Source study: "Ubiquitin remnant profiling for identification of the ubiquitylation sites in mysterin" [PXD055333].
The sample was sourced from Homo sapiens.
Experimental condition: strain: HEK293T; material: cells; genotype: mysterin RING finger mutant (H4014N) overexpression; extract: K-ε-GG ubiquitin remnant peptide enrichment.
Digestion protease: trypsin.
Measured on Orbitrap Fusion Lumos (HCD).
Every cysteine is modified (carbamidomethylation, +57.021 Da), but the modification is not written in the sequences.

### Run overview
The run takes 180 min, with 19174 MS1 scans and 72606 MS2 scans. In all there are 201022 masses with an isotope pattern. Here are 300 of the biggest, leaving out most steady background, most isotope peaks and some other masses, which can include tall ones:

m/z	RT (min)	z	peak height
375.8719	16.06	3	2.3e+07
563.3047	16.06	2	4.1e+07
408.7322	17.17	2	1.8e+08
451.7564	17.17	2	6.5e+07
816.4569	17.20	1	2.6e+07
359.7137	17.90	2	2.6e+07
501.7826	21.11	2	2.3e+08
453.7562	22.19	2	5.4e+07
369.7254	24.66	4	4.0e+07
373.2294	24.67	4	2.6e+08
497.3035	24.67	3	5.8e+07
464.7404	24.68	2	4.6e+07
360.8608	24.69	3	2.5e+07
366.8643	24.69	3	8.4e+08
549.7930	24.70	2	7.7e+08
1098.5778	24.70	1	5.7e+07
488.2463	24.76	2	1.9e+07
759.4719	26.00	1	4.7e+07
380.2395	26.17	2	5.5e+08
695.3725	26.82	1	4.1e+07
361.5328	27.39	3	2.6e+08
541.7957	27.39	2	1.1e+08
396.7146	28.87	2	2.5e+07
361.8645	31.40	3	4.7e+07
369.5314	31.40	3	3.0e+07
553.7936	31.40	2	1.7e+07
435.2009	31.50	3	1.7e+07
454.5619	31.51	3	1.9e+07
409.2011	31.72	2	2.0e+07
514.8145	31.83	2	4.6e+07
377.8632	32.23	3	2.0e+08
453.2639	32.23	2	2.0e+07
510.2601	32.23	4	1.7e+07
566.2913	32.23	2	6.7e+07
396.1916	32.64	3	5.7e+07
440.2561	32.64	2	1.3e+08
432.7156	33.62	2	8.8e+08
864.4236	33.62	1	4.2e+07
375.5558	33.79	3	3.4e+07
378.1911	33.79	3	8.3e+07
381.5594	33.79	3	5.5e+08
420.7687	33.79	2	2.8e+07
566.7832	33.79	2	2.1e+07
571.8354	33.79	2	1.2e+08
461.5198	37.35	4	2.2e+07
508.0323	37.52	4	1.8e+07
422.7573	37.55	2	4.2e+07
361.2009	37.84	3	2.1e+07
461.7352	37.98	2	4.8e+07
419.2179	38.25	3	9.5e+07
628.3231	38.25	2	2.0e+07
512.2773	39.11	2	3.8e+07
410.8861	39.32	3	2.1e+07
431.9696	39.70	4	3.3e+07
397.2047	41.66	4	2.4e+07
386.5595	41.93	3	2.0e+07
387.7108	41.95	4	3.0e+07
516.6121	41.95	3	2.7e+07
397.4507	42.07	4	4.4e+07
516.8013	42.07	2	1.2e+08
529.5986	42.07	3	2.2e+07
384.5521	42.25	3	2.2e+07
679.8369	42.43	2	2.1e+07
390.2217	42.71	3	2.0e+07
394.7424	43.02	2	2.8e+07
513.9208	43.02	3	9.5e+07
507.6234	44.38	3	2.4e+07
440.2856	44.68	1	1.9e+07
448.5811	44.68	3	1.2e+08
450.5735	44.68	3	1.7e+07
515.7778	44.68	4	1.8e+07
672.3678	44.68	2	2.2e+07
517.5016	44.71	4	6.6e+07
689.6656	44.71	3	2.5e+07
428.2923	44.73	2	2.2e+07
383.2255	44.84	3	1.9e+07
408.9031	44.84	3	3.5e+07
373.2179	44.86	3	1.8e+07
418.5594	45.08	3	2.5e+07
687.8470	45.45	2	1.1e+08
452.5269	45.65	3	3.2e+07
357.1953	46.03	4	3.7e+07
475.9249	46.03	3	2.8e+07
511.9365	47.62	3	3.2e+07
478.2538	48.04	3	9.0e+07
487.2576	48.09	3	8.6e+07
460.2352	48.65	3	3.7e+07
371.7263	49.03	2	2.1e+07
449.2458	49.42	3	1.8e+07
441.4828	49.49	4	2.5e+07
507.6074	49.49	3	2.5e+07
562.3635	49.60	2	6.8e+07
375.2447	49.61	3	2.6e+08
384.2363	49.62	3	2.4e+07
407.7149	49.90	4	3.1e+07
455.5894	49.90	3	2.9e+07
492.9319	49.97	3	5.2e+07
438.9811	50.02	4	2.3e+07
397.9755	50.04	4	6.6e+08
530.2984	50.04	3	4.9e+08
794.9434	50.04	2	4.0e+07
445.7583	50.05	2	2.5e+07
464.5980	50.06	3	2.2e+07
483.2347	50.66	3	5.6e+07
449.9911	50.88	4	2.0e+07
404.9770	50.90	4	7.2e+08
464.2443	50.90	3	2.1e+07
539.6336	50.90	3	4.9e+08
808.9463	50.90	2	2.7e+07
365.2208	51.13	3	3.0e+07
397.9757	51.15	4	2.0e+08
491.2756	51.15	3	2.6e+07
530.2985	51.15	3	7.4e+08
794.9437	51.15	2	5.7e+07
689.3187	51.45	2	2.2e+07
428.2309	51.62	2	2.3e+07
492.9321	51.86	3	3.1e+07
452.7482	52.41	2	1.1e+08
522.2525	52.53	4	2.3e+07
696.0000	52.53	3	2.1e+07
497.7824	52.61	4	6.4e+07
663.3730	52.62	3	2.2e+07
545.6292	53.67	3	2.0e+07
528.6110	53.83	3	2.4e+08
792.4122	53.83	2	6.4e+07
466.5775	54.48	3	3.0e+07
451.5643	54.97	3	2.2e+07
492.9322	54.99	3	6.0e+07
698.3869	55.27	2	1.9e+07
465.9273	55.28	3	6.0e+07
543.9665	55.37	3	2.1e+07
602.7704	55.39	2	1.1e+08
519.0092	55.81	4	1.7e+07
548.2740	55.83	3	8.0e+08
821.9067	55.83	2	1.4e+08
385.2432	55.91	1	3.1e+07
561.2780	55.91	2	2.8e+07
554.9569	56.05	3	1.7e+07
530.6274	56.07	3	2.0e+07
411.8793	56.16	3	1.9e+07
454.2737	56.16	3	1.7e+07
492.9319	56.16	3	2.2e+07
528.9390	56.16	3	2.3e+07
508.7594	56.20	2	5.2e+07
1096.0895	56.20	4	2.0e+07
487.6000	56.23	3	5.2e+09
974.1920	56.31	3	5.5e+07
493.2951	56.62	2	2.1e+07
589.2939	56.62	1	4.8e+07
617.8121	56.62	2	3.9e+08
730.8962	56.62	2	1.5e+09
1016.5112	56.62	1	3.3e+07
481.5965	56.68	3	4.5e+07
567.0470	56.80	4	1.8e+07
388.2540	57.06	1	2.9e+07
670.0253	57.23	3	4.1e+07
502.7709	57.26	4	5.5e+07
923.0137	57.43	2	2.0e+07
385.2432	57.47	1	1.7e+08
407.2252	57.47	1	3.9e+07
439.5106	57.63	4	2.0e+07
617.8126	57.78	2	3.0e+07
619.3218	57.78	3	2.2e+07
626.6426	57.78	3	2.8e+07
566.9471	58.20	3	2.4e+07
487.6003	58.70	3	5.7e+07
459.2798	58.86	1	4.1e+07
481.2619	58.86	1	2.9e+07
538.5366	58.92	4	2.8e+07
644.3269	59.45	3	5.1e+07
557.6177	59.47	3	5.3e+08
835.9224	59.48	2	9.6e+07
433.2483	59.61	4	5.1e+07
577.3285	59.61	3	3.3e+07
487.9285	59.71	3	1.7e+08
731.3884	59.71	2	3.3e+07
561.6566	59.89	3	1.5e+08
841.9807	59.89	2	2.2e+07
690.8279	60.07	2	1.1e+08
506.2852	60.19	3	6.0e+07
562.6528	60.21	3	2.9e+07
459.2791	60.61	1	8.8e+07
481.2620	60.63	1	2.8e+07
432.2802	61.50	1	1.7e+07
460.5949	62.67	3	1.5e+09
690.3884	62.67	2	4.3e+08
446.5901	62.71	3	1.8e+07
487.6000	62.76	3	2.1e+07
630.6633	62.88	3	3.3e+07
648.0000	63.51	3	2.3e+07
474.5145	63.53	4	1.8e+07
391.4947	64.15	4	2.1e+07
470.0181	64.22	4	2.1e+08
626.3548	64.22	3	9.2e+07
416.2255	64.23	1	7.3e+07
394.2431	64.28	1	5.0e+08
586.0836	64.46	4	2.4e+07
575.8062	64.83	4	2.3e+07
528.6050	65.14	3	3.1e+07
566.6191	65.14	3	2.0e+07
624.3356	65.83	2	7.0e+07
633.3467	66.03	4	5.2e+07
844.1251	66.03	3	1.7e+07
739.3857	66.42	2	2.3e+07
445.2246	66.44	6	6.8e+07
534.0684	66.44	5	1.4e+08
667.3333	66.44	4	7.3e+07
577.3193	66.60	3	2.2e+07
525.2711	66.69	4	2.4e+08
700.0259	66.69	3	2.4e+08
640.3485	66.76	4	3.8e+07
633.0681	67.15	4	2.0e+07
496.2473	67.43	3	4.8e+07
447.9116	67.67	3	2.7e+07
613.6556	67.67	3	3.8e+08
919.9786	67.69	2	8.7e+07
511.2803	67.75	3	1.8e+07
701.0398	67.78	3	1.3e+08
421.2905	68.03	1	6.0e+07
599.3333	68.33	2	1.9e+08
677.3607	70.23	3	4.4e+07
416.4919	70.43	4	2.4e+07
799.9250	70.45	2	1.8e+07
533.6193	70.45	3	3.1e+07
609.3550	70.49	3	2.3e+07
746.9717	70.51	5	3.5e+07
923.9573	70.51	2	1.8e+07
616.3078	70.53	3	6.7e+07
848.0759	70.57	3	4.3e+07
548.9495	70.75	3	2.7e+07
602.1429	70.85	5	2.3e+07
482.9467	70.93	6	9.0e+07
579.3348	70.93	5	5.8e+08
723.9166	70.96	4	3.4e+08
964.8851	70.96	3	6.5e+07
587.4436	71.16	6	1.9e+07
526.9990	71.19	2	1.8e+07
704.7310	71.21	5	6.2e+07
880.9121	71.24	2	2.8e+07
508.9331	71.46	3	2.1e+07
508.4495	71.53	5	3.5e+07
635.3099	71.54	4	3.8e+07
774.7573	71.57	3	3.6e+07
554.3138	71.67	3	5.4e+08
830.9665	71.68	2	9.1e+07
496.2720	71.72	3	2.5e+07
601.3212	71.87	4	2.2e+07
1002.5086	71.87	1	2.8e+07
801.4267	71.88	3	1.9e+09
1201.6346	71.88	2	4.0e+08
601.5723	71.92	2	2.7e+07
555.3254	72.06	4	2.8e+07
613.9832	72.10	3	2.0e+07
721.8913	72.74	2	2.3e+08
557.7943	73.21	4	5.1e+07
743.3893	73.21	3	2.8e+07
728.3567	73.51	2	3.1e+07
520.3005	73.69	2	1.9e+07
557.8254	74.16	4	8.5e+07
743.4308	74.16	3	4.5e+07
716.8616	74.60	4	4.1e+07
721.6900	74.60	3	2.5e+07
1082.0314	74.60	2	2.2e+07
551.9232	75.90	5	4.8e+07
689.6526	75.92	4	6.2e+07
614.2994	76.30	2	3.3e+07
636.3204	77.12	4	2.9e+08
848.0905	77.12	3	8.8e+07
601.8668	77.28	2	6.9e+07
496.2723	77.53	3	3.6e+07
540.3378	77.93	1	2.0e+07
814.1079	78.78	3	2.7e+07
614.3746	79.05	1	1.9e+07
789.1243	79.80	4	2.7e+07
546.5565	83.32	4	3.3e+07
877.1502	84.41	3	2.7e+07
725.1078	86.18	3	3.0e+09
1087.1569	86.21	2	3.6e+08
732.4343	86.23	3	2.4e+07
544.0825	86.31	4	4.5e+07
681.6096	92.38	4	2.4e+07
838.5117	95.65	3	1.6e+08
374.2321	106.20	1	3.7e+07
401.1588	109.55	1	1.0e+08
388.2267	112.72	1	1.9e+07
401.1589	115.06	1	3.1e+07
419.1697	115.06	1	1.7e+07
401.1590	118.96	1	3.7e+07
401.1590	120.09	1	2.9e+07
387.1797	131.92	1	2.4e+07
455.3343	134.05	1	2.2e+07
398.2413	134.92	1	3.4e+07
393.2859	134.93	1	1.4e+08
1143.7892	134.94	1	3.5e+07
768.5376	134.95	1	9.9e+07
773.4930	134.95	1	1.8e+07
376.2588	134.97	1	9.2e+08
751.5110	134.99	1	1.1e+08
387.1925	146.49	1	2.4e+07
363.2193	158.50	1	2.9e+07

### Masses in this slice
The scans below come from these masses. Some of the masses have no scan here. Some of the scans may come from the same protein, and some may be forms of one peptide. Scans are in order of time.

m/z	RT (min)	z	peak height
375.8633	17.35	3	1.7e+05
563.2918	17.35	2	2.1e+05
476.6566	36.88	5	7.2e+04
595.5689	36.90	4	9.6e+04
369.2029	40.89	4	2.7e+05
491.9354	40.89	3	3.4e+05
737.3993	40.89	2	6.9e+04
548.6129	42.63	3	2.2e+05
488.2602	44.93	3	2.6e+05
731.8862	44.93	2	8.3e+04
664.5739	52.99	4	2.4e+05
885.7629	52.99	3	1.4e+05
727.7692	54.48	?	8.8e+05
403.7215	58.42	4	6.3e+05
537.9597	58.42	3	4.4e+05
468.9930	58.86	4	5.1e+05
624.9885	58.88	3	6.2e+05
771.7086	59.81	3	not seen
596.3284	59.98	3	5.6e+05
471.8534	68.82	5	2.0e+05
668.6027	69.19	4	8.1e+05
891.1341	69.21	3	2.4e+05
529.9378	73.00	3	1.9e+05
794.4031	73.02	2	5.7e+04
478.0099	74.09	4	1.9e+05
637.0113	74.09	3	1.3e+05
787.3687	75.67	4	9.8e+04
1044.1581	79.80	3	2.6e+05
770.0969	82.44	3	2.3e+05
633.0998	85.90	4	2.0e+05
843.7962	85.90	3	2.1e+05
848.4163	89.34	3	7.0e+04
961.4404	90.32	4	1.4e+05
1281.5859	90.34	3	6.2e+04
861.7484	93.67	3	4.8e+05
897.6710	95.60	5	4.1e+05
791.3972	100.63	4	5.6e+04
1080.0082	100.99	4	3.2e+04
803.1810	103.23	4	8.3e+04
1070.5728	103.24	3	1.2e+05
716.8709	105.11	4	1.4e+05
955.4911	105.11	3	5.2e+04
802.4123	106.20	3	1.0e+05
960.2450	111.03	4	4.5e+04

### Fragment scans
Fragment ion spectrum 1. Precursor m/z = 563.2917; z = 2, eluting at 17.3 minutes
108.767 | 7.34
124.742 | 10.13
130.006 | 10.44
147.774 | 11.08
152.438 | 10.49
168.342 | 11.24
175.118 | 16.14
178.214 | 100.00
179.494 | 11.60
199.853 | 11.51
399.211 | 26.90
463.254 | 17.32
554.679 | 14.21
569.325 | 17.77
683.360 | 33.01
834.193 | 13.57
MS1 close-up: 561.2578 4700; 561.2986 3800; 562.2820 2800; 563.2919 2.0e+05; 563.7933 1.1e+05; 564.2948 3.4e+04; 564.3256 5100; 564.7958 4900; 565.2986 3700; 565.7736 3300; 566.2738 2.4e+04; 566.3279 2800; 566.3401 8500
Likeliest peptide: AEK(+114.04)NAVSHR
Assignment confidence: confident
Alternatives: none
Fragment assignments: 175.118: y1, 399.211: y3, 569.325: y5, 683.360: y6, 463.254: y7++

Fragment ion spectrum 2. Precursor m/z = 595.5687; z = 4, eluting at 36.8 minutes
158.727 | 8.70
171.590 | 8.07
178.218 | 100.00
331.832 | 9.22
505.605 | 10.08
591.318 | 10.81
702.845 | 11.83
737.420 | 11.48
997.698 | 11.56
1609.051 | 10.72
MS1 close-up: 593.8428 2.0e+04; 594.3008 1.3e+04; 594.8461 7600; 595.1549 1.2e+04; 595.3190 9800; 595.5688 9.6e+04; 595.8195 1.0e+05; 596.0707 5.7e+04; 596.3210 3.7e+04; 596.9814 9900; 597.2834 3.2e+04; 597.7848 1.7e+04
Likeliest peptide: K(+114.04)PKAVVTHSSGNHGQALTYAAK
Assignment confidence: unlikely
Alternatives: KPK(+114.04)AVVTHSSGNHGQALTYAAK, unlikely
Same sequence; the site is what is uncertain.
Fragment assignments (best match): 737.420: y7, 702.845: y14++, 505.605: b14+++, 591.318: p-NH3++++

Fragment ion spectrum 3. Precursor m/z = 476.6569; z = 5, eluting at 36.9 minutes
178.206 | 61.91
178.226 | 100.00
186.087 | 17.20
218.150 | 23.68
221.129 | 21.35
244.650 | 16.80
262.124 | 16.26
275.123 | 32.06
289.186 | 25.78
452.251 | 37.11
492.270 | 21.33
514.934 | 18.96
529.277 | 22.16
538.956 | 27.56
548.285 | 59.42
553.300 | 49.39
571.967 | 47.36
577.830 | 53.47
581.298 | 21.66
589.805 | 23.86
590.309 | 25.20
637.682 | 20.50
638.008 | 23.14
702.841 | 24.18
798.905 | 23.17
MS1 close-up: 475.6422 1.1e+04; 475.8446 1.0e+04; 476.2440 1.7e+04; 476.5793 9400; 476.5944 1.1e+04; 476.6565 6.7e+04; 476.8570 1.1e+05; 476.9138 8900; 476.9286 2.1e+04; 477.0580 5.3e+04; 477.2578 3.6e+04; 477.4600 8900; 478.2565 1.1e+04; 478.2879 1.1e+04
Likeliest peptide: K(+114.04)PKAVVTHSSGNHGQALTYAAK
Assignment confidence: likely
Alternatives: KPK(+114.04)AVVTHSSGNHGQALTYAAK, unlikely
Same sequence; the site is what is uncertain.
Fragment assignments (best match): 218.150: y2, 289.186: y3, 452.251: y4, 553.300: y5, 702.841: y14++, 581.298: y17+++, 548.285: b15+++, 571.967: b16+++

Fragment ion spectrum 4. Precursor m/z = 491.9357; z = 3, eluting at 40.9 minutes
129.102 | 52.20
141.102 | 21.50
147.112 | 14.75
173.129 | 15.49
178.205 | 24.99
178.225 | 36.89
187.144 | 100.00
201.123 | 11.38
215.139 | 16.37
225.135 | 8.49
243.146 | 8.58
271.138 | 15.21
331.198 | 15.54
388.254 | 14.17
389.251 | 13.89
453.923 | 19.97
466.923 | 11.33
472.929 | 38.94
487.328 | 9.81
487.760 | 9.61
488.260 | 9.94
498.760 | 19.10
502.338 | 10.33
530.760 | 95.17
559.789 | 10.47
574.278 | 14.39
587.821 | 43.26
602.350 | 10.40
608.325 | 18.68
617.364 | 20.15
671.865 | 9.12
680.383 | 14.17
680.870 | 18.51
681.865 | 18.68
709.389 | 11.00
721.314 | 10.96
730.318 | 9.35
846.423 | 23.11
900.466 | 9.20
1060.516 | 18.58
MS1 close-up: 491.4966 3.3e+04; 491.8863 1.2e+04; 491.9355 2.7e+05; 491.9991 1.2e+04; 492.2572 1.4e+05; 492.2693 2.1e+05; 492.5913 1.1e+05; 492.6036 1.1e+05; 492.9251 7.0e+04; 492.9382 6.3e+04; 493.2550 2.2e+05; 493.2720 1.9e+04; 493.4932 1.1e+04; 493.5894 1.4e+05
Likeliest peptide: GK(+114.04)SLKDEDVLQK
Assignment confidence: probable
Alternatives: none
Fragment assignments: 147.112: y1, 388.254: y3, 487.328: y4, 602.350: y5, 846.423: y7, 487.760: y8++, 587.821: y10++, 472.929: y11+++, 129.102: y1-H2O, 488.260: y8++ isotope

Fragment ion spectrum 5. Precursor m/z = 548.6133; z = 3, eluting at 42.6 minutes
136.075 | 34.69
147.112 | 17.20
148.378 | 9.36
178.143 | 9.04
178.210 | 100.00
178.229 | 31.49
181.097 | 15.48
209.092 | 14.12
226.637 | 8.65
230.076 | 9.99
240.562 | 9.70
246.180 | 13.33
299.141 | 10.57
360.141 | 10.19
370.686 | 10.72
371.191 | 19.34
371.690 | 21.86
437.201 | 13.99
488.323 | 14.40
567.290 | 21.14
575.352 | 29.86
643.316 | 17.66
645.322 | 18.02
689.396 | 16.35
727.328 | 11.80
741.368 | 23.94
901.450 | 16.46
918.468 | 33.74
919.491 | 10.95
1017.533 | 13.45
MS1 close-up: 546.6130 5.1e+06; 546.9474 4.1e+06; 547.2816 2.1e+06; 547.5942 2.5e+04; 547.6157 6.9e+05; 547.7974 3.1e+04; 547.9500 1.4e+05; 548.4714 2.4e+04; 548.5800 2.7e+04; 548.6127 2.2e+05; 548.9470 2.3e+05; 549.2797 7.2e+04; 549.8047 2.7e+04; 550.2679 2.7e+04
Likeliest peptide: EPVETAVDNNSK(+114.04)VK
Assignment confidence: confident
Alternatives: none
Fragment assignments: 147.112: y1, 246.180: y2, 488.323: y3, 575.352: y4, 689.396: y5, 918.468: y7, 1017.533: y8, 901.450: y7-NH3, 209.092: b2-H2O, 437.201: b4-H2O

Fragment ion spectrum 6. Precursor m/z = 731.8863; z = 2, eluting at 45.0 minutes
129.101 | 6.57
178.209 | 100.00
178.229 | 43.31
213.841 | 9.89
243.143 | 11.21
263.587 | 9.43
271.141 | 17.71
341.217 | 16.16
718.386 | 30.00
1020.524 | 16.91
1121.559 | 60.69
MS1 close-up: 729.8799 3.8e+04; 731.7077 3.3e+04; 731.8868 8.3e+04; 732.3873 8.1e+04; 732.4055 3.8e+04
Likeliest peptide: VK(+114.04)TSSQPGFLER
Assignment confidence: probable
Alternatives: none
Fragment assignments: 718.386: y6, 1020.524: y9, 1121.559: y10

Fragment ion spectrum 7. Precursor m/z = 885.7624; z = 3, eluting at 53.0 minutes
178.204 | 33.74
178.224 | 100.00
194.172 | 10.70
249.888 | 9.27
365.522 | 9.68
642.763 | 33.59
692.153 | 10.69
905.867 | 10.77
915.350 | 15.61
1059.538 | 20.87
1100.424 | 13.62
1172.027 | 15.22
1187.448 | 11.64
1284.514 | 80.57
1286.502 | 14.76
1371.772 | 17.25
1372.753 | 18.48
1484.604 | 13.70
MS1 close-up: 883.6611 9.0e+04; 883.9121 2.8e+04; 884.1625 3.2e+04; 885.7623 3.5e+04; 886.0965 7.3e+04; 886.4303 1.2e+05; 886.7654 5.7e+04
Likeliest peptide: ALKPSVK(+114.04)VYAAEPSNADDCYQSK
Assignment confidence: likely
Alternatives: ALK(+114.04)PSVKVYAAEPSNADDCYQSK, unlikely
Same sequence; the site is what is uncertain.
Fragment assignments (best match): 915.350: y7, 1100.424: y9, 1187.448: y10, 1284.514: y11, 642.763: y11++, 1484.604: y13, 1172.027: y20++, 1371.772: b12

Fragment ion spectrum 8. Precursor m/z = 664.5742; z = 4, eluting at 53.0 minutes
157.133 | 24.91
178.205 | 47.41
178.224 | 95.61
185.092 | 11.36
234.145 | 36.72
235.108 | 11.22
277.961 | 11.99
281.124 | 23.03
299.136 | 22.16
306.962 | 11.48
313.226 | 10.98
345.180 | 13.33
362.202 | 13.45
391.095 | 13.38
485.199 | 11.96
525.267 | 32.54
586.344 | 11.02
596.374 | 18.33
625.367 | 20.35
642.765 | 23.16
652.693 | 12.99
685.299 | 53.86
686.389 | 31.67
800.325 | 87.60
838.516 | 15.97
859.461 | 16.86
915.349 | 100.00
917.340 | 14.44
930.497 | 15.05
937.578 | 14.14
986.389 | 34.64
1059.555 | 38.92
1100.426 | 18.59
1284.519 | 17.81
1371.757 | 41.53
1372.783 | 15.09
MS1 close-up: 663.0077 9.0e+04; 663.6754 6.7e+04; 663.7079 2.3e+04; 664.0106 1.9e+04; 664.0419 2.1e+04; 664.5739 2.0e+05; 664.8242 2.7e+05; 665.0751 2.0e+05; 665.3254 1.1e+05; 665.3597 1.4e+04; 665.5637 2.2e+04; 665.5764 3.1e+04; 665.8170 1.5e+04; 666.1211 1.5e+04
Likeliest peptide: ALKPSVK(+114.04)VYAAEPSNADDCYQSK
Assignment confidence: confident
Alternatives: none
Fragment assignments: 234.145: y2, 362.202: y3, 525.267: y4, 685.299: y5, 800.325: y6, 915.349: y7, 986.389: y8, 1100.426: y9, 1284.519: y11, 642.765: y11++, 313.226: b3, 596.374: b6, 838.516: b7, 937.578: b8, 586.344: b10++, 1371.757: b12, 686.389: b12++, 345.180: y3-NH3, 157.133: a2, 185.092: internal PS, 235.108: internal YA, 281.124: internal PSN-H2O, 299.136: internal PSN, 391.095: internal DDC, 485.199: internal PSNAD, 625.367: internal PSVK(+114.04)V

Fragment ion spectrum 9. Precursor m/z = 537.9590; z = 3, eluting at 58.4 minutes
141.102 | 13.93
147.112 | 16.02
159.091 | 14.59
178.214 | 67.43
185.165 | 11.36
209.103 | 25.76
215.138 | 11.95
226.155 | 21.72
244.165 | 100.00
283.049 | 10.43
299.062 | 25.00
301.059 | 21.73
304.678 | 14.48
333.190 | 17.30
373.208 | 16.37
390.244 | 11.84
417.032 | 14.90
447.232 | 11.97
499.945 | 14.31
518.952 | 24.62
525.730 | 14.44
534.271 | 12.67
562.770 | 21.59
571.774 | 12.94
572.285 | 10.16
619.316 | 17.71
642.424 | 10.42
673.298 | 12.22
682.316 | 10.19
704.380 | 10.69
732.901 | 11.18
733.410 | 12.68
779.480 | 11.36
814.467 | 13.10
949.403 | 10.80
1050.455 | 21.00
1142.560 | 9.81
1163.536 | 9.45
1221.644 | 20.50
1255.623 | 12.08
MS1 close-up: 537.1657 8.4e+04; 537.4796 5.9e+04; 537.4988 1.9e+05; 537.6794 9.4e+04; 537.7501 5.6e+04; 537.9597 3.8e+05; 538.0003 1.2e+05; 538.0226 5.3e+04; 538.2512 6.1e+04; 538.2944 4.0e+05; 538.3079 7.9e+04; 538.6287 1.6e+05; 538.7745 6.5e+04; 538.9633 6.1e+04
Likeliest peptide: FGK(+114.04)EWAHATIIPK
Assignment confidence: confident
Alternatives: none
Fragment assignments: 147.112: y1, 244.165: y2, 642.424: y6, 779.480: y7, 390.244: y7++, 704.380: y11++, 732.901: y12++, 447.232: b3, 571.774: b9++, 1255.623: b10, 226.155: y2-H2O, 562.770: b9-H2O++, 619.316: b10-H2O++, 159.091: Imm-W

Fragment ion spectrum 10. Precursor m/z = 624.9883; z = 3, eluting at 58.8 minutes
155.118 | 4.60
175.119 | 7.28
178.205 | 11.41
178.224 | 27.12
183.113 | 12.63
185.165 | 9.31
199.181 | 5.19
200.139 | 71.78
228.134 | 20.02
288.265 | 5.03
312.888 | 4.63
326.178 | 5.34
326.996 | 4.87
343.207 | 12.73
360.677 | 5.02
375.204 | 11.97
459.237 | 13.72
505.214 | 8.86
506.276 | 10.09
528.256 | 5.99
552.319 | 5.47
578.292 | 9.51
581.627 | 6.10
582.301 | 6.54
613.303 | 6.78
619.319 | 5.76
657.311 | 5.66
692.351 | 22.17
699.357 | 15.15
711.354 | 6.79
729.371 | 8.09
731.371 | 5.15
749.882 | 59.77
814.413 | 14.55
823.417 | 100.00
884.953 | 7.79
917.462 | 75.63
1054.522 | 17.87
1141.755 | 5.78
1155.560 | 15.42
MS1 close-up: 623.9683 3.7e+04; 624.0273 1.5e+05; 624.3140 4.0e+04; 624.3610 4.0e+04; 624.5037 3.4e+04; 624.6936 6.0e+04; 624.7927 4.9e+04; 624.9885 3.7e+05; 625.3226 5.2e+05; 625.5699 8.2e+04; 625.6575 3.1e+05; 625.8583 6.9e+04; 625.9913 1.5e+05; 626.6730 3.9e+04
Likeliest peptide: NLFTK(+114.04)THPQWYPAR
Assignment confidence: confident
Alternatives: none
Fragment assignments: 175.119: y1, 343.207: y3, 506.276: y4, 692.351: y5, 917.462: y7, 459.237: y7++, 1054.522: y8, 1155.560: y9, 578.292: y9++, 699.357: y10++, 749.882: y11++, 823.417: y12++, 228.134: b2, 375.204: b3, 814.413: b12++, 326.178: y3-NH3, 582.301: b9-H2O++, 200.139: a2, 619.319: p-NH3+++

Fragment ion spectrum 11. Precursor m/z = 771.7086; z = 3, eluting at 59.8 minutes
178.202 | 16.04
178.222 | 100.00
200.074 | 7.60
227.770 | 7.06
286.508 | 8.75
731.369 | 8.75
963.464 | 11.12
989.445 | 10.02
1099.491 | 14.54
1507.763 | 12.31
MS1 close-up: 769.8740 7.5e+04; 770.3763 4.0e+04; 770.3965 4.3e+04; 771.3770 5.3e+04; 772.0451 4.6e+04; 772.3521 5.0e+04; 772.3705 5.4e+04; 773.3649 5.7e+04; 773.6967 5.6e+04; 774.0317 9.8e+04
Likeliest peptide: unknown

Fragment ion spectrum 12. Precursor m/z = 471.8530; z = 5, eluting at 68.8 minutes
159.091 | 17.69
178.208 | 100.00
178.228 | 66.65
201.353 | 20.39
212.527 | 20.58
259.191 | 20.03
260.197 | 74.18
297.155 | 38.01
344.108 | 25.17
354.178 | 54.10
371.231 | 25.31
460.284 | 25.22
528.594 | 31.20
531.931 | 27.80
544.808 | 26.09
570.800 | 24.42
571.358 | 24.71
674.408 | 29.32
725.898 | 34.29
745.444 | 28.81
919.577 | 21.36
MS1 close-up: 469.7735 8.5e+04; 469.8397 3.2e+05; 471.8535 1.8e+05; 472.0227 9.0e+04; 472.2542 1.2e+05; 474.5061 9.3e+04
Likeliest peptide: EK(+114.04)LCFLDKVEPHATIAEIK
Assignment confidence: probable
Alternatives: none
Fragment assignments: 260.197: y2, 674.408: y6, 745.444: y7, 725.898: y13++, 371.231: y3-H2O, 354.178: b2-H2O

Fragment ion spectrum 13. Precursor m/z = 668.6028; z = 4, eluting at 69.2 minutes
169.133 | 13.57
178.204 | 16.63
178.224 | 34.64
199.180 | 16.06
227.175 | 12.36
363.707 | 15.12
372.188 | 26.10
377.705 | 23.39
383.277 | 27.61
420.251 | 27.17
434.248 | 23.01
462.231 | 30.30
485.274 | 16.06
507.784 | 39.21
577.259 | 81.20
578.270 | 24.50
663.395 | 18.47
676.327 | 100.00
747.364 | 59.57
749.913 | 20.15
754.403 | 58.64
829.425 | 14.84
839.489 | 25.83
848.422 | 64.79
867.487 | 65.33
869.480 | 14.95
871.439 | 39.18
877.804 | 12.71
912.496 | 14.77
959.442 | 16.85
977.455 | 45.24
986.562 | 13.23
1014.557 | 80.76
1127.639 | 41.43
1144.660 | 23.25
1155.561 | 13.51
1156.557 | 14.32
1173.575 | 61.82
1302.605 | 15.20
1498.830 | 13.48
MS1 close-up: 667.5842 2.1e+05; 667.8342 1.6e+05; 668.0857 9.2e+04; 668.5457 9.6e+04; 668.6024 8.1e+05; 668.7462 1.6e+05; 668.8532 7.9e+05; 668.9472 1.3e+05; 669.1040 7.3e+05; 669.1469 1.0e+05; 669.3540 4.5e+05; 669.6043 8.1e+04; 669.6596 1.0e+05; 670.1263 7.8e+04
Likeliest peptide: ILRPGGCLFLK(+114.04)EPVETAVDNNSK
Assignment confidence: confident
Alternatives: none
Fragment assignments: 462.231: y4, 577.259: y5, 676.327: y6, 747.364: y7, 977.455: y9, 1173.575: y11, 829.425: y14++, 227.175: b2, 383.277: b3, 754.403: b7, 377.705: b7++, 867.487: b8, 434.248: b8++, 1014.557: b9, 507.784: b9++, 1127.639: b10, 1498.830: b12, 749.913: b12++, 912.496: b15++, 959.442: y9-H2O, 1155.561: y11-H2O, 1156.557: y11-NH3, 199.180: a2, 839.489: a8, 986.562: a9, 372.188: internal K(+114.04)E, 485.274: internal LK(+114.04)E

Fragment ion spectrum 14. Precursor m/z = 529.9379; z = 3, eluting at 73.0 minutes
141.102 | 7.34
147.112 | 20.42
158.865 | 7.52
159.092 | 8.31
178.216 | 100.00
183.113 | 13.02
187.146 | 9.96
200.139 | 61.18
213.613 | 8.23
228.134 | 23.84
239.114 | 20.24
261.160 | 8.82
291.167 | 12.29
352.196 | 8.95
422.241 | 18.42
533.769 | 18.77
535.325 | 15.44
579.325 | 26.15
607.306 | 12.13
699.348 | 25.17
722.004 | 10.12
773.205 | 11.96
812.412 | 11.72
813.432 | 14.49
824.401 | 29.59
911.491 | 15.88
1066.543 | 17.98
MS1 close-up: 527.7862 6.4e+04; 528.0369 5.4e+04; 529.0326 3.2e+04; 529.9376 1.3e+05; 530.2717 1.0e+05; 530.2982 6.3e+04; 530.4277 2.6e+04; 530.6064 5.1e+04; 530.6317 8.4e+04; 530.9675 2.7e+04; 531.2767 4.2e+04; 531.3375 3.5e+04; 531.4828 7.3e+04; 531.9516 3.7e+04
Likeliest peptide: NLFFK(+114.04)CELFQK
Assignment confidence: confident
Alternatives: none
Fragment assignments: 147.112: y1, 422.241: y3, 535.325: y4, 824.401: y6, 1066.543: y7, 533.769: y7++, 607.306: y8++, 228.134: b2, 200.139: a2, 261.160: internal LF

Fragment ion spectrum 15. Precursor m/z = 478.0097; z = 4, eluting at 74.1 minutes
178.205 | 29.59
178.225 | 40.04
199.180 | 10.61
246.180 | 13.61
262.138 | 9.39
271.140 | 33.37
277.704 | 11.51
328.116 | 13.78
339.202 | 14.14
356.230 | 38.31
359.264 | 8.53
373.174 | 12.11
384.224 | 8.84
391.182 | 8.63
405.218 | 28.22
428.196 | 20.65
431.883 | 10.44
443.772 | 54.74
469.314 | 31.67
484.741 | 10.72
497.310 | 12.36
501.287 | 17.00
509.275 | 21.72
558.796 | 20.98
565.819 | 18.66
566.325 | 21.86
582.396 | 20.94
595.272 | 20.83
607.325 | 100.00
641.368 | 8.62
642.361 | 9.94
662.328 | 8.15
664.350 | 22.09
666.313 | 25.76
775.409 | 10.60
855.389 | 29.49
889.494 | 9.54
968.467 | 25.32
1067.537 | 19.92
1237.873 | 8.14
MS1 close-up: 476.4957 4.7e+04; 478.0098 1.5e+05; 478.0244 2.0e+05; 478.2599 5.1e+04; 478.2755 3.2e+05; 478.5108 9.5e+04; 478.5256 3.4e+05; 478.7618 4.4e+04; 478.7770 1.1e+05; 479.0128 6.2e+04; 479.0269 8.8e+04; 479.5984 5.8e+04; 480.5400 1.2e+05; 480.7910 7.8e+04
Likeliest peptide: LK(+114.04)PEGLHQLLAGFEDK
Assignment confidence: confident
Alternatives: none
Fragment assignments: 262.138: y2, 391.182: y3, 595.272: y5, 666.313: y6, 664.350: y12++, 356.230: b2, 889.494: b7, 509.275: b8++, 565.819: b9++, 373.174: y3-H2O, 339.202: b2-NH3, 662.328: internal PEGLHQ, 566.325: b9++ isotope

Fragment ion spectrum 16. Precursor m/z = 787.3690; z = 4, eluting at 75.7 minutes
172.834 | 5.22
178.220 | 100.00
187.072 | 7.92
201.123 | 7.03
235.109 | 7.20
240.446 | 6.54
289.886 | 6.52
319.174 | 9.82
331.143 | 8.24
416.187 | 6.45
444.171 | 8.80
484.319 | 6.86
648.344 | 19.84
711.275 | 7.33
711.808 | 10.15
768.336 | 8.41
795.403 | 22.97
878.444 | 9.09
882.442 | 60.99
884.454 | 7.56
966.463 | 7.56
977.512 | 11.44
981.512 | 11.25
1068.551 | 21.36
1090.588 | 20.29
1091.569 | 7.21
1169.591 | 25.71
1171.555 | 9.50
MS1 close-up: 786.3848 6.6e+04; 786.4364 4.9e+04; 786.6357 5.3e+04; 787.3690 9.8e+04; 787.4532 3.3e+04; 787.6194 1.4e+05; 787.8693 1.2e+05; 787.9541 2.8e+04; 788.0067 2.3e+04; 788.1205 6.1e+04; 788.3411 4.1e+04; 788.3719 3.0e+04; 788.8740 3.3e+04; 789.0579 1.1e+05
Likeliest peptide: ADQELM(+15.99)TYSHDNIICGITSVSFSK(+114.04)SGR
Assignment confidence: probable
Alternatives: none
Fragment assignments: 319.174: y3, 648.344: y5, 795.403: y6, 882.442: y7, 981.512: y8, 1068.551: y9, 1169.591: y10, 1171.555: y20++, 187.072: b2, 444.171: b4, 711.275: b12++, 235.109: internal SF, 331.143: internal ICG

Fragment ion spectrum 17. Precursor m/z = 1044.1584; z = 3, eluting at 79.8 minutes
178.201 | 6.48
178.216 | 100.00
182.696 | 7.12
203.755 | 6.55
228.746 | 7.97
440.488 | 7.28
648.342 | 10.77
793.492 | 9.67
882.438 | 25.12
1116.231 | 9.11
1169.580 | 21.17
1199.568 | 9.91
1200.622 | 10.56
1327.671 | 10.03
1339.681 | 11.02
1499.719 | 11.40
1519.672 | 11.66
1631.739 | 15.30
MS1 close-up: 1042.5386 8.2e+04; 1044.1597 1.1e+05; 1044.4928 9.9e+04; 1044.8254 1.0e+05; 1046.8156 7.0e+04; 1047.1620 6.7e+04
Against scan 16, the neutral mass is about 15.99 Da lighter. Shared peaks include scan 16's y5, y7 and y10.
Likeliest peptide: ADQELMTYSHDNIICGITSVSFSK(+114.04)SGR
Assignment confidence: possible
Alternatives: none
Fragment assignments: 648.342: y5, 882.438: y7, 1169.580: y10, 1339.681: y12, 1499.719: y13, 1631.739: b14

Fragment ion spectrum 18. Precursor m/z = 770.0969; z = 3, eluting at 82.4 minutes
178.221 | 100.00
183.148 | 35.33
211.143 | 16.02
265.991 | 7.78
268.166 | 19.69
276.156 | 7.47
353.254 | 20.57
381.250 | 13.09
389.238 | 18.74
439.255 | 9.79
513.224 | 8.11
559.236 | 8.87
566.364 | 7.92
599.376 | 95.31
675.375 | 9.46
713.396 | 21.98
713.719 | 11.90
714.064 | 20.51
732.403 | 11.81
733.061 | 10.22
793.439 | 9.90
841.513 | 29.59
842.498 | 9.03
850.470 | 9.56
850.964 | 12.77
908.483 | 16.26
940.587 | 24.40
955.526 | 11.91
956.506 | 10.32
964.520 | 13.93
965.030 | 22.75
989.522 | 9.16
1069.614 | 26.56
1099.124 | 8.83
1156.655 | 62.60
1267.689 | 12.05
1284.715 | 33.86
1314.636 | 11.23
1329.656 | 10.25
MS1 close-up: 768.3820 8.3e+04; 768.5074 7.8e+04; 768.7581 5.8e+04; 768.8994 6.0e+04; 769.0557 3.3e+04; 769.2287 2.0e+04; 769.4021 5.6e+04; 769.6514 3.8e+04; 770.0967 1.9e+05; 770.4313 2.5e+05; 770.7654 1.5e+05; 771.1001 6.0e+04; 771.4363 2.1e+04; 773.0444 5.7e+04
Likeliest peptide: IGPILDNSTLQSEVK(+114.04)PILEK
Assignment confidence: confident
Alternatives: none
Fragment assignments: 276.156: y2, 389.238: y3, 599.376: y5, 841.513: y6, 940.587: y7, 1069.614: y8, 1156.655: y9, 1284.715: y10, 793.439: y13++, 850.470: y14++, 964.520: y16++, 713.396: y18+++, 732.403: y19+++, 268.166: b3, 381.250: b4, 1267.689: y10-NH3, 955.526: y16-H2O++, 353.254: a4, 183.148: internal PI-CO, 211.143: internal PI, 439.255: internal PILD, 566.364: internal K(+114.04)PIL, 850.964: y14++ isotope, 965.030: y16++ isotope

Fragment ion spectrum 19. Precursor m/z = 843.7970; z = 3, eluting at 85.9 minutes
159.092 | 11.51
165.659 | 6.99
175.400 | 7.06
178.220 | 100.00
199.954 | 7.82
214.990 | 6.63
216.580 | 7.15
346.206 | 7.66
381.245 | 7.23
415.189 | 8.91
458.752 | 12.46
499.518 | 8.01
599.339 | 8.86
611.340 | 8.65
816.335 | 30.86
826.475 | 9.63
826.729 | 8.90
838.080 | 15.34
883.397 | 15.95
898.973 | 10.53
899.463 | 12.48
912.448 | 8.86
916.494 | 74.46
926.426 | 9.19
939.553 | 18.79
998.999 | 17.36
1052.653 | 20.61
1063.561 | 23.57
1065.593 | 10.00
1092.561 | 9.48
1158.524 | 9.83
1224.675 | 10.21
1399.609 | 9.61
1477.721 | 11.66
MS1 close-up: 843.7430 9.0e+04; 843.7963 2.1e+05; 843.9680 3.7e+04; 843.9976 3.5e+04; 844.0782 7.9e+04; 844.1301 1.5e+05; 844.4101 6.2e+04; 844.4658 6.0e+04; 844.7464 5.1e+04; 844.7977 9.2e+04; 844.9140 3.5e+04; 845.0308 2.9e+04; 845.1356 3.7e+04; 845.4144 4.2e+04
Likeliest peptide: KLEEVVQILGDK(+114.04)FPCTLVAQK
Assignment confidence: probable
Alternatives: none
Fragment assignments: 346.206: y3, 916.494: y8, 458.752: y8++, 1063.561: y9, 1477.721: y12, 599.339: b5, 826.475: b7, 939.553: b8, 1052.653: b9, 1224.675: b11, 899.463: y8-NH3

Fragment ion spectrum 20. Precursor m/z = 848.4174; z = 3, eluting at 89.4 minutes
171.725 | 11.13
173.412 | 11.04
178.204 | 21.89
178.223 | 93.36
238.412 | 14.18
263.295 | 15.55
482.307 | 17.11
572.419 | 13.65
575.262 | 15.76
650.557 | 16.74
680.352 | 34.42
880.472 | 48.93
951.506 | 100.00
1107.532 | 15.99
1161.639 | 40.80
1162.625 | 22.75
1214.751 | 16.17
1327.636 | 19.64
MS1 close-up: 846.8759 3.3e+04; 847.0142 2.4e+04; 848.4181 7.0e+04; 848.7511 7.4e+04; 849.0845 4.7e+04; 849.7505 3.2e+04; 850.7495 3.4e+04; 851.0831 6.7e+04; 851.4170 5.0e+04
Likeliest peptide: MYQK(+114.04)GQETSTNPIASIFAWTR
Assignment confidence: possible
Alternatives: none
Fragment assignments: 680.352: y5, 880.472: y7, 951.506: y8, 1161.639: y10, 575.262: b9-H2O++

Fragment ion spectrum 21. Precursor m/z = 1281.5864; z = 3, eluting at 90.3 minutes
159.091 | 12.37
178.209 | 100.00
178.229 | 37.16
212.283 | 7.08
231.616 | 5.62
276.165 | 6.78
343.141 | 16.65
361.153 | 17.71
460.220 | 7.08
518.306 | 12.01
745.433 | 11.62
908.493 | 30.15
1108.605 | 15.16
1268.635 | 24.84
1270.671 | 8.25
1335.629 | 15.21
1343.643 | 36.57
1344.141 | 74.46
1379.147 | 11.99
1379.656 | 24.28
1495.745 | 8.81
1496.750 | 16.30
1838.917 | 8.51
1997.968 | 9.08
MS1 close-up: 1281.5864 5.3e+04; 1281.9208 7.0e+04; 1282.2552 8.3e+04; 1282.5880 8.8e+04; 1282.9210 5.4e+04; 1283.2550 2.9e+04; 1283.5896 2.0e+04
Likeliest peptide: SSWVMTCAYAPSGNYVACGGLDNICSIYNLK(+114.04)TR
Assignment confidence: probable
Alternatives: none
Fragment assignments: 276.165: y2, 518.306: y3, 745.433: y5, 908.493: y6, 1108.605: y8, 1268.635: y9, 1495.745: y11, 1997.968: y16, 1343.643: y23++, 1379.147: y24++, 361.153: b3, 460.220: b4, 343.141: b3-H2O, 159.091: Imm-W, 1344.141: y23++ isotope, 1379.656: y24++ isotope

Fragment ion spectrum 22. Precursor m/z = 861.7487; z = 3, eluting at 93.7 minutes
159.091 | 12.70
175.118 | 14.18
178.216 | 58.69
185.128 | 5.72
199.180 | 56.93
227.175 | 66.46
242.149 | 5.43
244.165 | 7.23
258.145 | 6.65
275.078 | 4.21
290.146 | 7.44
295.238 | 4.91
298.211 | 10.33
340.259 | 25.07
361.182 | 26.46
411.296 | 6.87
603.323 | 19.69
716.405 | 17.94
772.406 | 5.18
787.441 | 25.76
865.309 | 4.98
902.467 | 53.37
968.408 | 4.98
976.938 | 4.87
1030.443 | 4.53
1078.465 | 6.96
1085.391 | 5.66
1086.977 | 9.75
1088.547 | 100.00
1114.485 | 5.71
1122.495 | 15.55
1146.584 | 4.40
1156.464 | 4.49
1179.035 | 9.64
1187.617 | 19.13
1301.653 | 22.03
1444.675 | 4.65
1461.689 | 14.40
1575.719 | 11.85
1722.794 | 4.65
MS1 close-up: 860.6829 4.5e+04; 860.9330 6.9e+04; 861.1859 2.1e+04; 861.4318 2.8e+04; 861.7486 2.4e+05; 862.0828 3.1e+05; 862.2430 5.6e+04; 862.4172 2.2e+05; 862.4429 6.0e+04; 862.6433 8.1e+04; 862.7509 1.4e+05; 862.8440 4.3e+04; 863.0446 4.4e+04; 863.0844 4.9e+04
Likeliest peptide: LLLAGYDDFNCNVWDALK(+114.04)ADR
Assignment confidence: confident
Alternatives: none
Fragment assignments: 175.118: y1, 290.146: y2, 361.182: y3, 603.323: y4, 716.405: y5, 787.441: y6, 902.467: y7, 1088.547: y8, 1187.617: y9, 1301.653: y10, 1461.689: y11, 1575.719: y12, 1722.794: y13, 976.938: y15++, 1086.977: y17++, 1122.495: y18++, 1179.035: y19++, 227.175: b2, 340.259: b3, 411.296: b4, 1444.675: y11-NH3, 968.408: y15-NH3++, 1078.465: y17-NH3++, 199.180: a2, 185.128: internal LA, 242.149: internal LAG, 298.211: internal LLA, 159.091: Imm-W

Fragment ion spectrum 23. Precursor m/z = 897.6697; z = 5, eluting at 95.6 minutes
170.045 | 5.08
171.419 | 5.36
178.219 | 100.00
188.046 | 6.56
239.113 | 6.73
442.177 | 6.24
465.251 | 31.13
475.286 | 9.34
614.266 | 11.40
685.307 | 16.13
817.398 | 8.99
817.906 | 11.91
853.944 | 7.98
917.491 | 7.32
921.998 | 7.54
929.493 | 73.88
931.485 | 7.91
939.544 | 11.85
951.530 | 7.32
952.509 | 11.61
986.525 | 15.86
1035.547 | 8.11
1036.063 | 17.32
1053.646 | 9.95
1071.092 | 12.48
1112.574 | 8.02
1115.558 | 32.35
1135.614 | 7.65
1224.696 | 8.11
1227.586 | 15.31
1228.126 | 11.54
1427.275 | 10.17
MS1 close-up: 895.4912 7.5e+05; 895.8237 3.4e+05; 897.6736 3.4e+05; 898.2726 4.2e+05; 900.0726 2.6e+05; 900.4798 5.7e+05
Likeliest peptide: KLEEVVQILGDKFPCTLVAQK(+114.04)IDLPEYQGEPDEISIQK
Assignment confidence: possible
Alternatives: KLEEVVQILGDK(+114.04)FPCTLVAQKIDLPEYQGEPDEISIQK, unlikely
Same sequence; the site is what is uncertain.
Fragment assignments (best match): 475.286: y4, 929.493: y8, 465.251: y8++, 1115.558: y10, 939.544: b8, 1224.696: b11, 1071.092: b19++, 951.530: b24+++

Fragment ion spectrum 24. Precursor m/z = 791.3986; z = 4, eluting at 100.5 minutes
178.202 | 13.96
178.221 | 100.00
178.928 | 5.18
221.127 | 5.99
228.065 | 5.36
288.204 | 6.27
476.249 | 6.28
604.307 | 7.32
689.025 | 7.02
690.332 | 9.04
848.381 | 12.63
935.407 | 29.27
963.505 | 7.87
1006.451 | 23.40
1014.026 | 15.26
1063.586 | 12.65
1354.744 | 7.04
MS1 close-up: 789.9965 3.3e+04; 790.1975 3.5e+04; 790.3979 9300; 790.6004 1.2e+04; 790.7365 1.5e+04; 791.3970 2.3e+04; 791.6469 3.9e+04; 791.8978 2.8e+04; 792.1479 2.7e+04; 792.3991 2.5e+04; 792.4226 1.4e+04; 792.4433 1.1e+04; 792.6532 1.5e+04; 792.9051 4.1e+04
Likeliest peptide: VLELDNVK(+114.04)SEIIPMFSNLASDEQDSVR
Assignment confidence: possible
Alternatives: none
Fragment assignments: 476.249: y4, 604.307: y5, 848.381: y7, 935.407: y8, 1006.451: y9, 1354.744: b11, 1014.026: b17-NH3++, 690.332: internal PMFSNL

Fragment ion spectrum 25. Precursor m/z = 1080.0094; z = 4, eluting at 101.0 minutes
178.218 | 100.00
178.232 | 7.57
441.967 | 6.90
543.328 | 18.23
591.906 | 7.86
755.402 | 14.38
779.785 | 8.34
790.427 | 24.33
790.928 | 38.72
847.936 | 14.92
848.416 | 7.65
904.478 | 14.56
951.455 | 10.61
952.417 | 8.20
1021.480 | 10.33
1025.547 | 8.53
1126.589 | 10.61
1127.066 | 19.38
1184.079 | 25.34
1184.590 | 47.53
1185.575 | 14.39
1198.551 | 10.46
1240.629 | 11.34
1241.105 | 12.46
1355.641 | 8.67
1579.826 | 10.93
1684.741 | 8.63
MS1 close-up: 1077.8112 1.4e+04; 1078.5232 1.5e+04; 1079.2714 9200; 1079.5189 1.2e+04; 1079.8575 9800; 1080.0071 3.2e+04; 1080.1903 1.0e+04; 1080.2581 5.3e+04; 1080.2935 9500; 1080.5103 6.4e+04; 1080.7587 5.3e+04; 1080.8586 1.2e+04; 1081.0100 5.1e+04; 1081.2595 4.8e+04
Likeliest peptide: LWTLSANDMEDDSMDLIDSDELLDPEDLKK(+114.04)PDPASLR
Assignment confidence: possible
Alternatives: LWTLSANDMEDDSMDLIDSDELLDPEDLK(+114.04)KPDPASLR, possible
Same sequence; the site is what is uncertain.
Fragment assignments (best match): 543.328: y5, 755.402: y7, 1579.826: y13, 790.427: y13++, 847.936: y14++, 904.478: y15++, 1025.547: y17++, 1126.589: y19++, 1184.079: y20++, 1240.629: y21++, 790.928: y13++ isotope, 1184.590: y20++ isotope

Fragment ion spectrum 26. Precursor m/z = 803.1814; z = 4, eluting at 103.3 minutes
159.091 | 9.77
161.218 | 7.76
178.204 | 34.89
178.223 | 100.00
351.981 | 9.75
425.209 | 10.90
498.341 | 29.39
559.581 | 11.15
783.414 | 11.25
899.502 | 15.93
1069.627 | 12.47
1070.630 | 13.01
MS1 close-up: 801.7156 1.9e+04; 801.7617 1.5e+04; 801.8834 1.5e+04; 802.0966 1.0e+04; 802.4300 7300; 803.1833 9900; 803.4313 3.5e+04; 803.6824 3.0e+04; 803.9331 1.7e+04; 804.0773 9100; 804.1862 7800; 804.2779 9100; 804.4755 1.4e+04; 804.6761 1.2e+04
Likeliest peptide: LMPNLYPPETIADGVK(+114.04)SSIGLNTWPIIR
Assignment confidence: possible
Alternatives: none
Fragment assignments: 498.341: y4, 899.502: y7, 1069.627: y9, 159.091: Imm-W, 1070.630: y9 isotope

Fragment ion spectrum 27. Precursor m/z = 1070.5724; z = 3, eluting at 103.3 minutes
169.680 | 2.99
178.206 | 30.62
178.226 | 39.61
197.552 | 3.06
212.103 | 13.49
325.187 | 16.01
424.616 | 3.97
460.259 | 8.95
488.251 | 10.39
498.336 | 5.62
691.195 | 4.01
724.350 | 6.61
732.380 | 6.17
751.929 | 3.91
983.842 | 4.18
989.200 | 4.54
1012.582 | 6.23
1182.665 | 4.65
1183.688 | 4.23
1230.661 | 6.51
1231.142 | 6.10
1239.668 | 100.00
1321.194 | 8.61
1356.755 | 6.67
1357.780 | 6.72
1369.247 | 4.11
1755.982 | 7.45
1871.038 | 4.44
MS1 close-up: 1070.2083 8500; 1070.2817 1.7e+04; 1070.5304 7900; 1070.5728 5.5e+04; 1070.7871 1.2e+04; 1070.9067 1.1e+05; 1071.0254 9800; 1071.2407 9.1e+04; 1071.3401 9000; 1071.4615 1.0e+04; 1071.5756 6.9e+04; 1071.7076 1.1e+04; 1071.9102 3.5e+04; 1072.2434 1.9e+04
Likeliest peptide: LMPNLYPPETIADGVK(+114.04)SSIGLNTWPIIR
Assignment confidence: possible
Alternatives: none
Fragment assignments: 498.336: y4, 1012.582: y8, 1356.755: y12, 1239.668: y22++, 1321.194: y23++, 732.380: b6, 1230.661: y22-H2O++, 1231.142: y22-NH3++, 1369.247: y24-NH3++, 212.103: internal PN, 325.187: internal PNL, 488.251: internal PNLY

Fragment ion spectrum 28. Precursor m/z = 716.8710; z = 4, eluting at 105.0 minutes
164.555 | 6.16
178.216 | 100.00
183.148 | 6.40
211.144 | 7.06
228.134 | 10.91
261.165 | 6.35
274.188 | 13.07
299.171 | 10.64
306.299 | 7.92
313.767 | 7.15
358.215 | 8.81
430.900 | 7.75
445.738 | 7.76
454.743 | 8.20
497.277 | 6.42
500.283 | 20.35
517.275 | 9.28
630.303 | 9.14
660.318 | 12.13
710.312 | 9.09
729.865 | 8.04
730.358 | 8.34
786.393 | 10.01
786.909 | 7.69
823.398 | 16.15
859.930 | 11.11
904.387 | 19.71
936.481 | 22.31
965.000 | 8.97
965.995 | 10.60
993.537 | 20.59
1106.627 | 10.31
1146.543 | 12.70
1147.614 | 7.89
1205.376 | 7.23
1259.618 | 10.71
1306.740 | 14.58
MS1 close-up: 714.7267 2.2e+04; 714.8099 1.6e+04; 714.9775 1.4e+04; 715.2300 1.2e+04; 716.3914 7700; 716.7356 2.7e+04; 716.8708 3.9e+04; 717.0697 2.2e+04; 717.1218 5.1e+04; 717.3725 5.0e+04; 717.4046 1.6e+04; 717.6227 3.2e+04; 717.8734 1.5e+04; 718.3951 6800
Likeliest peptide: DNTIEHLLPLFLAQLK(+114.04)DECPEVR
Assignment confidence: confident
Alternatives: none
Fragment assignments: 274.188: y2, 500.283: y4, 660.318: y5, 904.387: y7, 1146.543: y8, 1259.618: y9, 630.303: y9++, 729.865: y11++, 786.393: y12++, 859.930: y13++, 965.000: y15++, 710.312: b6, 823.398: b7, 936.481: b8, 517.275: b9++, 183.148: internal LP-CO, 211.144: internal LP, 358.215: internal PLF

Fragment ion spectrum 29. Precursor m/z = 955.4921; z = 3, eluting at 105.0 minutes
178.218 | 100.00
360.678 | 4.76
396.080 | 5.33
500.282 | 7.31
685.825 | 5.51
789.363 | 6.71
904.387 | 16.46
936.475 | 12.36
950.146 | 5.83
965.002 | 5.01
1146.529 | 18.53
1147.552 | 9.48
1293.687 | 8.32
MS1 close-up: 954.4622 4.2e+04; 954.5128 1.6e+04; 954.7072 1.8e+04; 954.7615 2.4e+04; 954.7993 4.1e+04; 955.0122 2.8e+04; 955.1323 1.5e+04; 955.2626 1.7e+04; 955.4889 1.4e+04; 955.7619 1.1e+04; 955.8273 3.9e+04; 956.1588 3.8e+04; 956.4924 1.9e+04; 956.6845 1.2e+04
Same neutral mass as scan 28, in a different charge state and at about the same time. Recurring here: that scan's b8, y4, y7, y8 and y15++.
Likeliest peptide: DNTIEHLLPLFLAQLK(+114.04)DECPEVR
Assignment confidence: probable
Alternatives: none
Fragment assignments: 500.282: y4, 789.363: y6, 904.387: y7, 1146.529: y8, 965.002: y15++, 936.475: b8, 1293.687: b11, 685.825: y10-NH3++

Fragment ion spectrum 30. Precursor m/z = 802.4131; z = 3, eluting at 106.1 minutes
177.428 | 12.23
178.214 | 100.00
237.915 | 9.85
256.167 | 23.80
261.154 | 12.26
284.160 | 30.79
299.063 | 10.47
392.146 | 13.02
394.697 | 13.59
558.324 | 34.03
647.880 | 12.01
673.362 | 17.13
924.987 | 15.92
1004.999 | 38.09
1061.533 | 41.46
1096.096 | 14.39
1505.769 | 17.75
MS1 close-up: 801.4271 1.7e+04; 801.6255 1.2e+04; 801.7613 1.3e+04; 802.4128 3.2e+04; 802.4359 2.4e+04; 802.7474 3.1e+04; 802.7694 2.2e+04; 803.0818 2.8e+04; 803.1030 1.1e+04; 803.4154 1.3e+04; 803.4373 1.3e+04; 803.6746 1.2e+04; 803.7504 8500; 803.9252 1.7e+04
Likeliest peptide: (+42.01)-AGILFEDIFDVK(+114.04)DIDPEGKK
Assignment confidence: possible
Alternatives: none
Fragment assignments: 558.324: y5, 1004.999: y16++, 1061.533: y17++, 284.160: b3, 673.362: b6, 256.167: a3, 392.146: internal FED

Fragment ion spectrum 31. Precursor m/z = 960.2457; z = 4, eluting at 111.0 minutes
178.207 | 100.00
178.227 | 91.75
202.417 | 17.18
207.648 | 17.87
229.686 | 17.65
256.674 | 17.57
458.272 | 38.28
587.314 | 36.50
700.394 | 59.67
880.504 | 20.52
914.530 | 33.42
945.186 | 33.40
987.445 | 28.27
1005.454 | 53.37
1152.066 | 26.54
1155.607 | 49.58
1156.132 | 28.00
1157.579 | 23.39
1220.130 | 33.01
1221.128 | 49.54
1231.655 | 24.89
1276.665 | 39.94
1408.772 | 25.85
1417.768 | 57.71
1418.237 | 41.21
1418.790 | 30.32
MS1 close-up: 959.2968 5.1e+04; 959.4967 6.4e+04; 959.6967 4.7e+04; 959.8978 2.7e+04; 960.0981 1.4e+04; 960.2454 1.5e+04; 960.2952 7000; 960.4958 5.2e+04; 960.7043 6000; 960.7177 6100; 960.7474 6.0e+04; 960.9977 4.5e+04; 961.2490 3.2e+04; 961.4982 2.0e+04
Likeliest peptide: IGDQEFDSLPALLEFYK(+114.04)IHYLDTTTLIEPVSR
Assignment confidence: probable
Alternatives: none
Fragment assignments: 458.272: y4, 587.314: y5, 700.394: y6, 914.530: y8, 1231.655: y11, 1155.607: y18++, 1220.130: y19++, 1276.665: y20++, 945.186: y23+++, 1005.454: b9, 987.445: b9-H2O, 1157.579: b19-NH3++

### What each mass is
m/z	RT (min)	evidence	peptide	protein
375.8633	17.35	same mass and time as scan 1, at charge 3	AEK(+114.04)NAVSHR	ITPA
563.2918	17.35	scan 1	AEK(+114.04)NAVSHR	ITPA
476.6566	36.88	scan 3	K(+114.04)PKAVVTHSSGNHGQALTYAAK (site uncertain)	SRR
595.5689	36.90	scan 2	K(+114.04)PKAVVTHSSGNHGQALTYAAK (only a guess)	SRR, if the peptide is right
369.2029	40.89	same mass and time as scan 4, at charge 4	GK(+114.04)SLKDEDVLQK	TECR
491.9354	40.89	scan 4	GK(+114.04)SLKDEDVLQK	TECR
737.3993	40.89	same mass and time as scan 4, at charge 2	GK(+114.04)SLKDEDVLQK	TECR
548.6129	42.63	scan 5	EPVETAVDNNSK(+114.04)VK	CIAPIN1
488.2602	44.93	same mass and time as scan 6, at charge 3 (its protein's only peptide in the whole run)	VK(+114.04)TSSQPGFLER	TMEM43 (rests on one peptide)
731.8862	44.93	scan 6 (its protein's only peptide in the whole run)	VK(+114.04)TSSQPGFLER	TMEM43 (rests on one peptide)
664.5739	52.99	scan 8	ALKPSVK(+114.04)VYAAEPSNADDCYQSK	SRR
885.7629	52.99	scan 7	ALKPSVK(+114.04)VYAAEPSNADDCYQSK (site uncertain)	SRR
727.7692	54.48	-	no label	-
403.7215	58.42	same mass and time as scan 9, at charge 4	FGK(+114.04)EWAHATIIPK	PPP2R1A
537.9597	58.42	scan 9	FGK(+114.04)EWAHATIIPK	PPP2R1A
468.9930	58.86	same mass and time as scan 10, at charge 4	NLFTK(+114.04)THPQWYPAR	TECR
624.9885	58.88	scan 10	NLFTK(+114.04)THPQWYPAR	TECR
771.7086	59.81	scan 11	no label	-
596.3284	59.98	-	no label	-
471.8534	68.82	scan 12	EK(+114.04)LCFLDKVEPHATIAEIK	TECR
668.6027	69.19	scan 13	ILRPGGCLFLK(+114.04)EPVETAVDNNSK	CIAPIN1
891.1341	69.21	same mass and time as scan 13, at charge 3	ILRPGGCLFLK(+114.04)EPVETAVDNNSK	CIAPIN1
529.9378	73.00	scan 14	NLFFK(+114.04)CELFQK	SRR
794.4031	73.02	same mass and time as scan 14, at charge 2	NLFFK(+114.04)CELFQK	SRR
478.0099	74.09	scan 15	LK(+114.04)PEGLHQLLAGFEDK	ITPA
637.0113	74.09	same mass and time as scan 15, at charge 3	LK(+114.04)PEGLHQLLAGFEDK	ITPA
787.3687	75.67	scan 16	ADQELM(+15.99)TYSHDNIICGITSVSFSK(+114.04)SGR	GNB1
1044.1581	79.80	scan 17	ADQELMTYSHDNIICGITSVSFSK(+114.04)SGR (uncertain)	GNB1, if the peptide is right
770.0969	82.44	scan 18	IGPILDNSTLQSEVK(+114.04)PILEK	PPP2R1A
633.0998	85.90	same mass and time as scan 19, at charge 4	KLEEVVQILGDK(+114.04)FPCTLVAQK	ITPA
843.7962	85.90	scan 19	KLEEVVQILGDK(+114.04)FPCTLVAQK	ITPA
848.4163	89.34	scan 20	MYQK(+114.04)GQETSTNPIASIFAWTR (uncertain)	IDH1, if the peptide is right
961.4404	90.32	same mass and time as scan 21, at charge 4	SSWVMTCAYAPSGNYVACGGLDNICSIYNLK(+114.04)TR	GNB1 (or a close relative)
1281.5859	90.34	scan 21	SSWVMTCAYAPSGNYVACGGLDNICSIYNLK(+114.04)TR	GNB1 (or a close relative)
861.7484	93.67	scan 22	LLLAGYDDFNCNVWDALK(+114.04)ADR	GNB1
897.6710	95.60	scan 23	KLEEVVQILGDKFPCTLVAQK(+114.04)IDLPEYQGEPDEISIQK (only a guess)	ITPA, if the peptide is right
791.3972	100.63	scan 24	VLELDNVK(+114.04)SEIIPMFSNLASDEQDSVR (uncertain)	PPP2R1A, if the peptide is right
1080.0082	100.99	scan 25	LWTLSANDMEDDSMDLIDSDELLDPEDLKK(+114.04)PDPASLR (site uncertain)	CIAPIN1
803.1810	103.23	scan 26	LMPNLYPPETIADGVK(+114.04)SSIGLNTWPIIR (uncertain)	SRR, if the peptide is right
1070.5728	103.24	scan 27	LMPNLYPPETIADGVK(+114.04)SSIGLNTWPIIR (uncertain)	SRR, if the peptide is right
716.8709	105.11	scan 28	DNTIEHLLPLFLAQLK(+114.04)DECPEVR	PPP2R1A
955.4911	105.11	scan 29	DNTIEHLLPLFLAQLK(+114.04)DECPEVR	PPP2R1A
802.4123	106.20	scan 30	(+42.01)-AGILFEDIFDVK(+114.04)DIDPEGKK (uncertain)	POLR2H, if the peptide is right
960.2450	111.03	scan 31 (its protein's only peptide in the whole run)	IGDQEFDSLPALLEFYK(+114.04)IHYLDTTTLIEPVSR	CRK (rests on one peptide)

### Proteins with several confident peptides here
- Scans 1, 15 and 19: 3 peptides of Inosine triphosphate pyrophosphatase (ITPA, Q9BY32). These scans cover residues 19-39, 95-110 and 170-178 of its 194 residues. Scan 23 may belong here too.
- Scans 3, 7, 8 and 14: 3 peptides of Serine racemase (SRR, Q9GZT4). These scans cover residues 41-51, 75-96 and 199-221 of its 340 residues. Scans 2, 26 and 27 may belong here too.
- Scans 4, 10 and 12: 3 peptides of Very-long-chain enoyl-CoA reductase (TECR, Q9NZ01). These scans cover residues 15-47 and 56-67 of its 308 residues.
- Scans 5, 13 and 25: 3 peptides of Anamorsin (CIAPIN1, Q6FI81). These scans cover residues 86-110 and 197-233 of its 312 residues.
- Scans 9, 18, 28 and 29: 3 peptides of Serine/threonine-protein phosphatase 2A 65 kDa regulatory subunit A alpha isoform (PPP2R1A, P30153). These scans cover residues 359-381, 473-485 and 547-566 of its 589 residues. Scan 24 may belong here too.
- Scans 16, 21 and 22: 3 peptides of Guanine nucleotide-binding protein G(I)/G(S)/G(T) subunit beta-1 (GNB1, P62873). These scans cover residues 97-129 and 257-304 of its 340 residues. 1 of the peptides could also come from a close relative. Scan 17 may belong here too.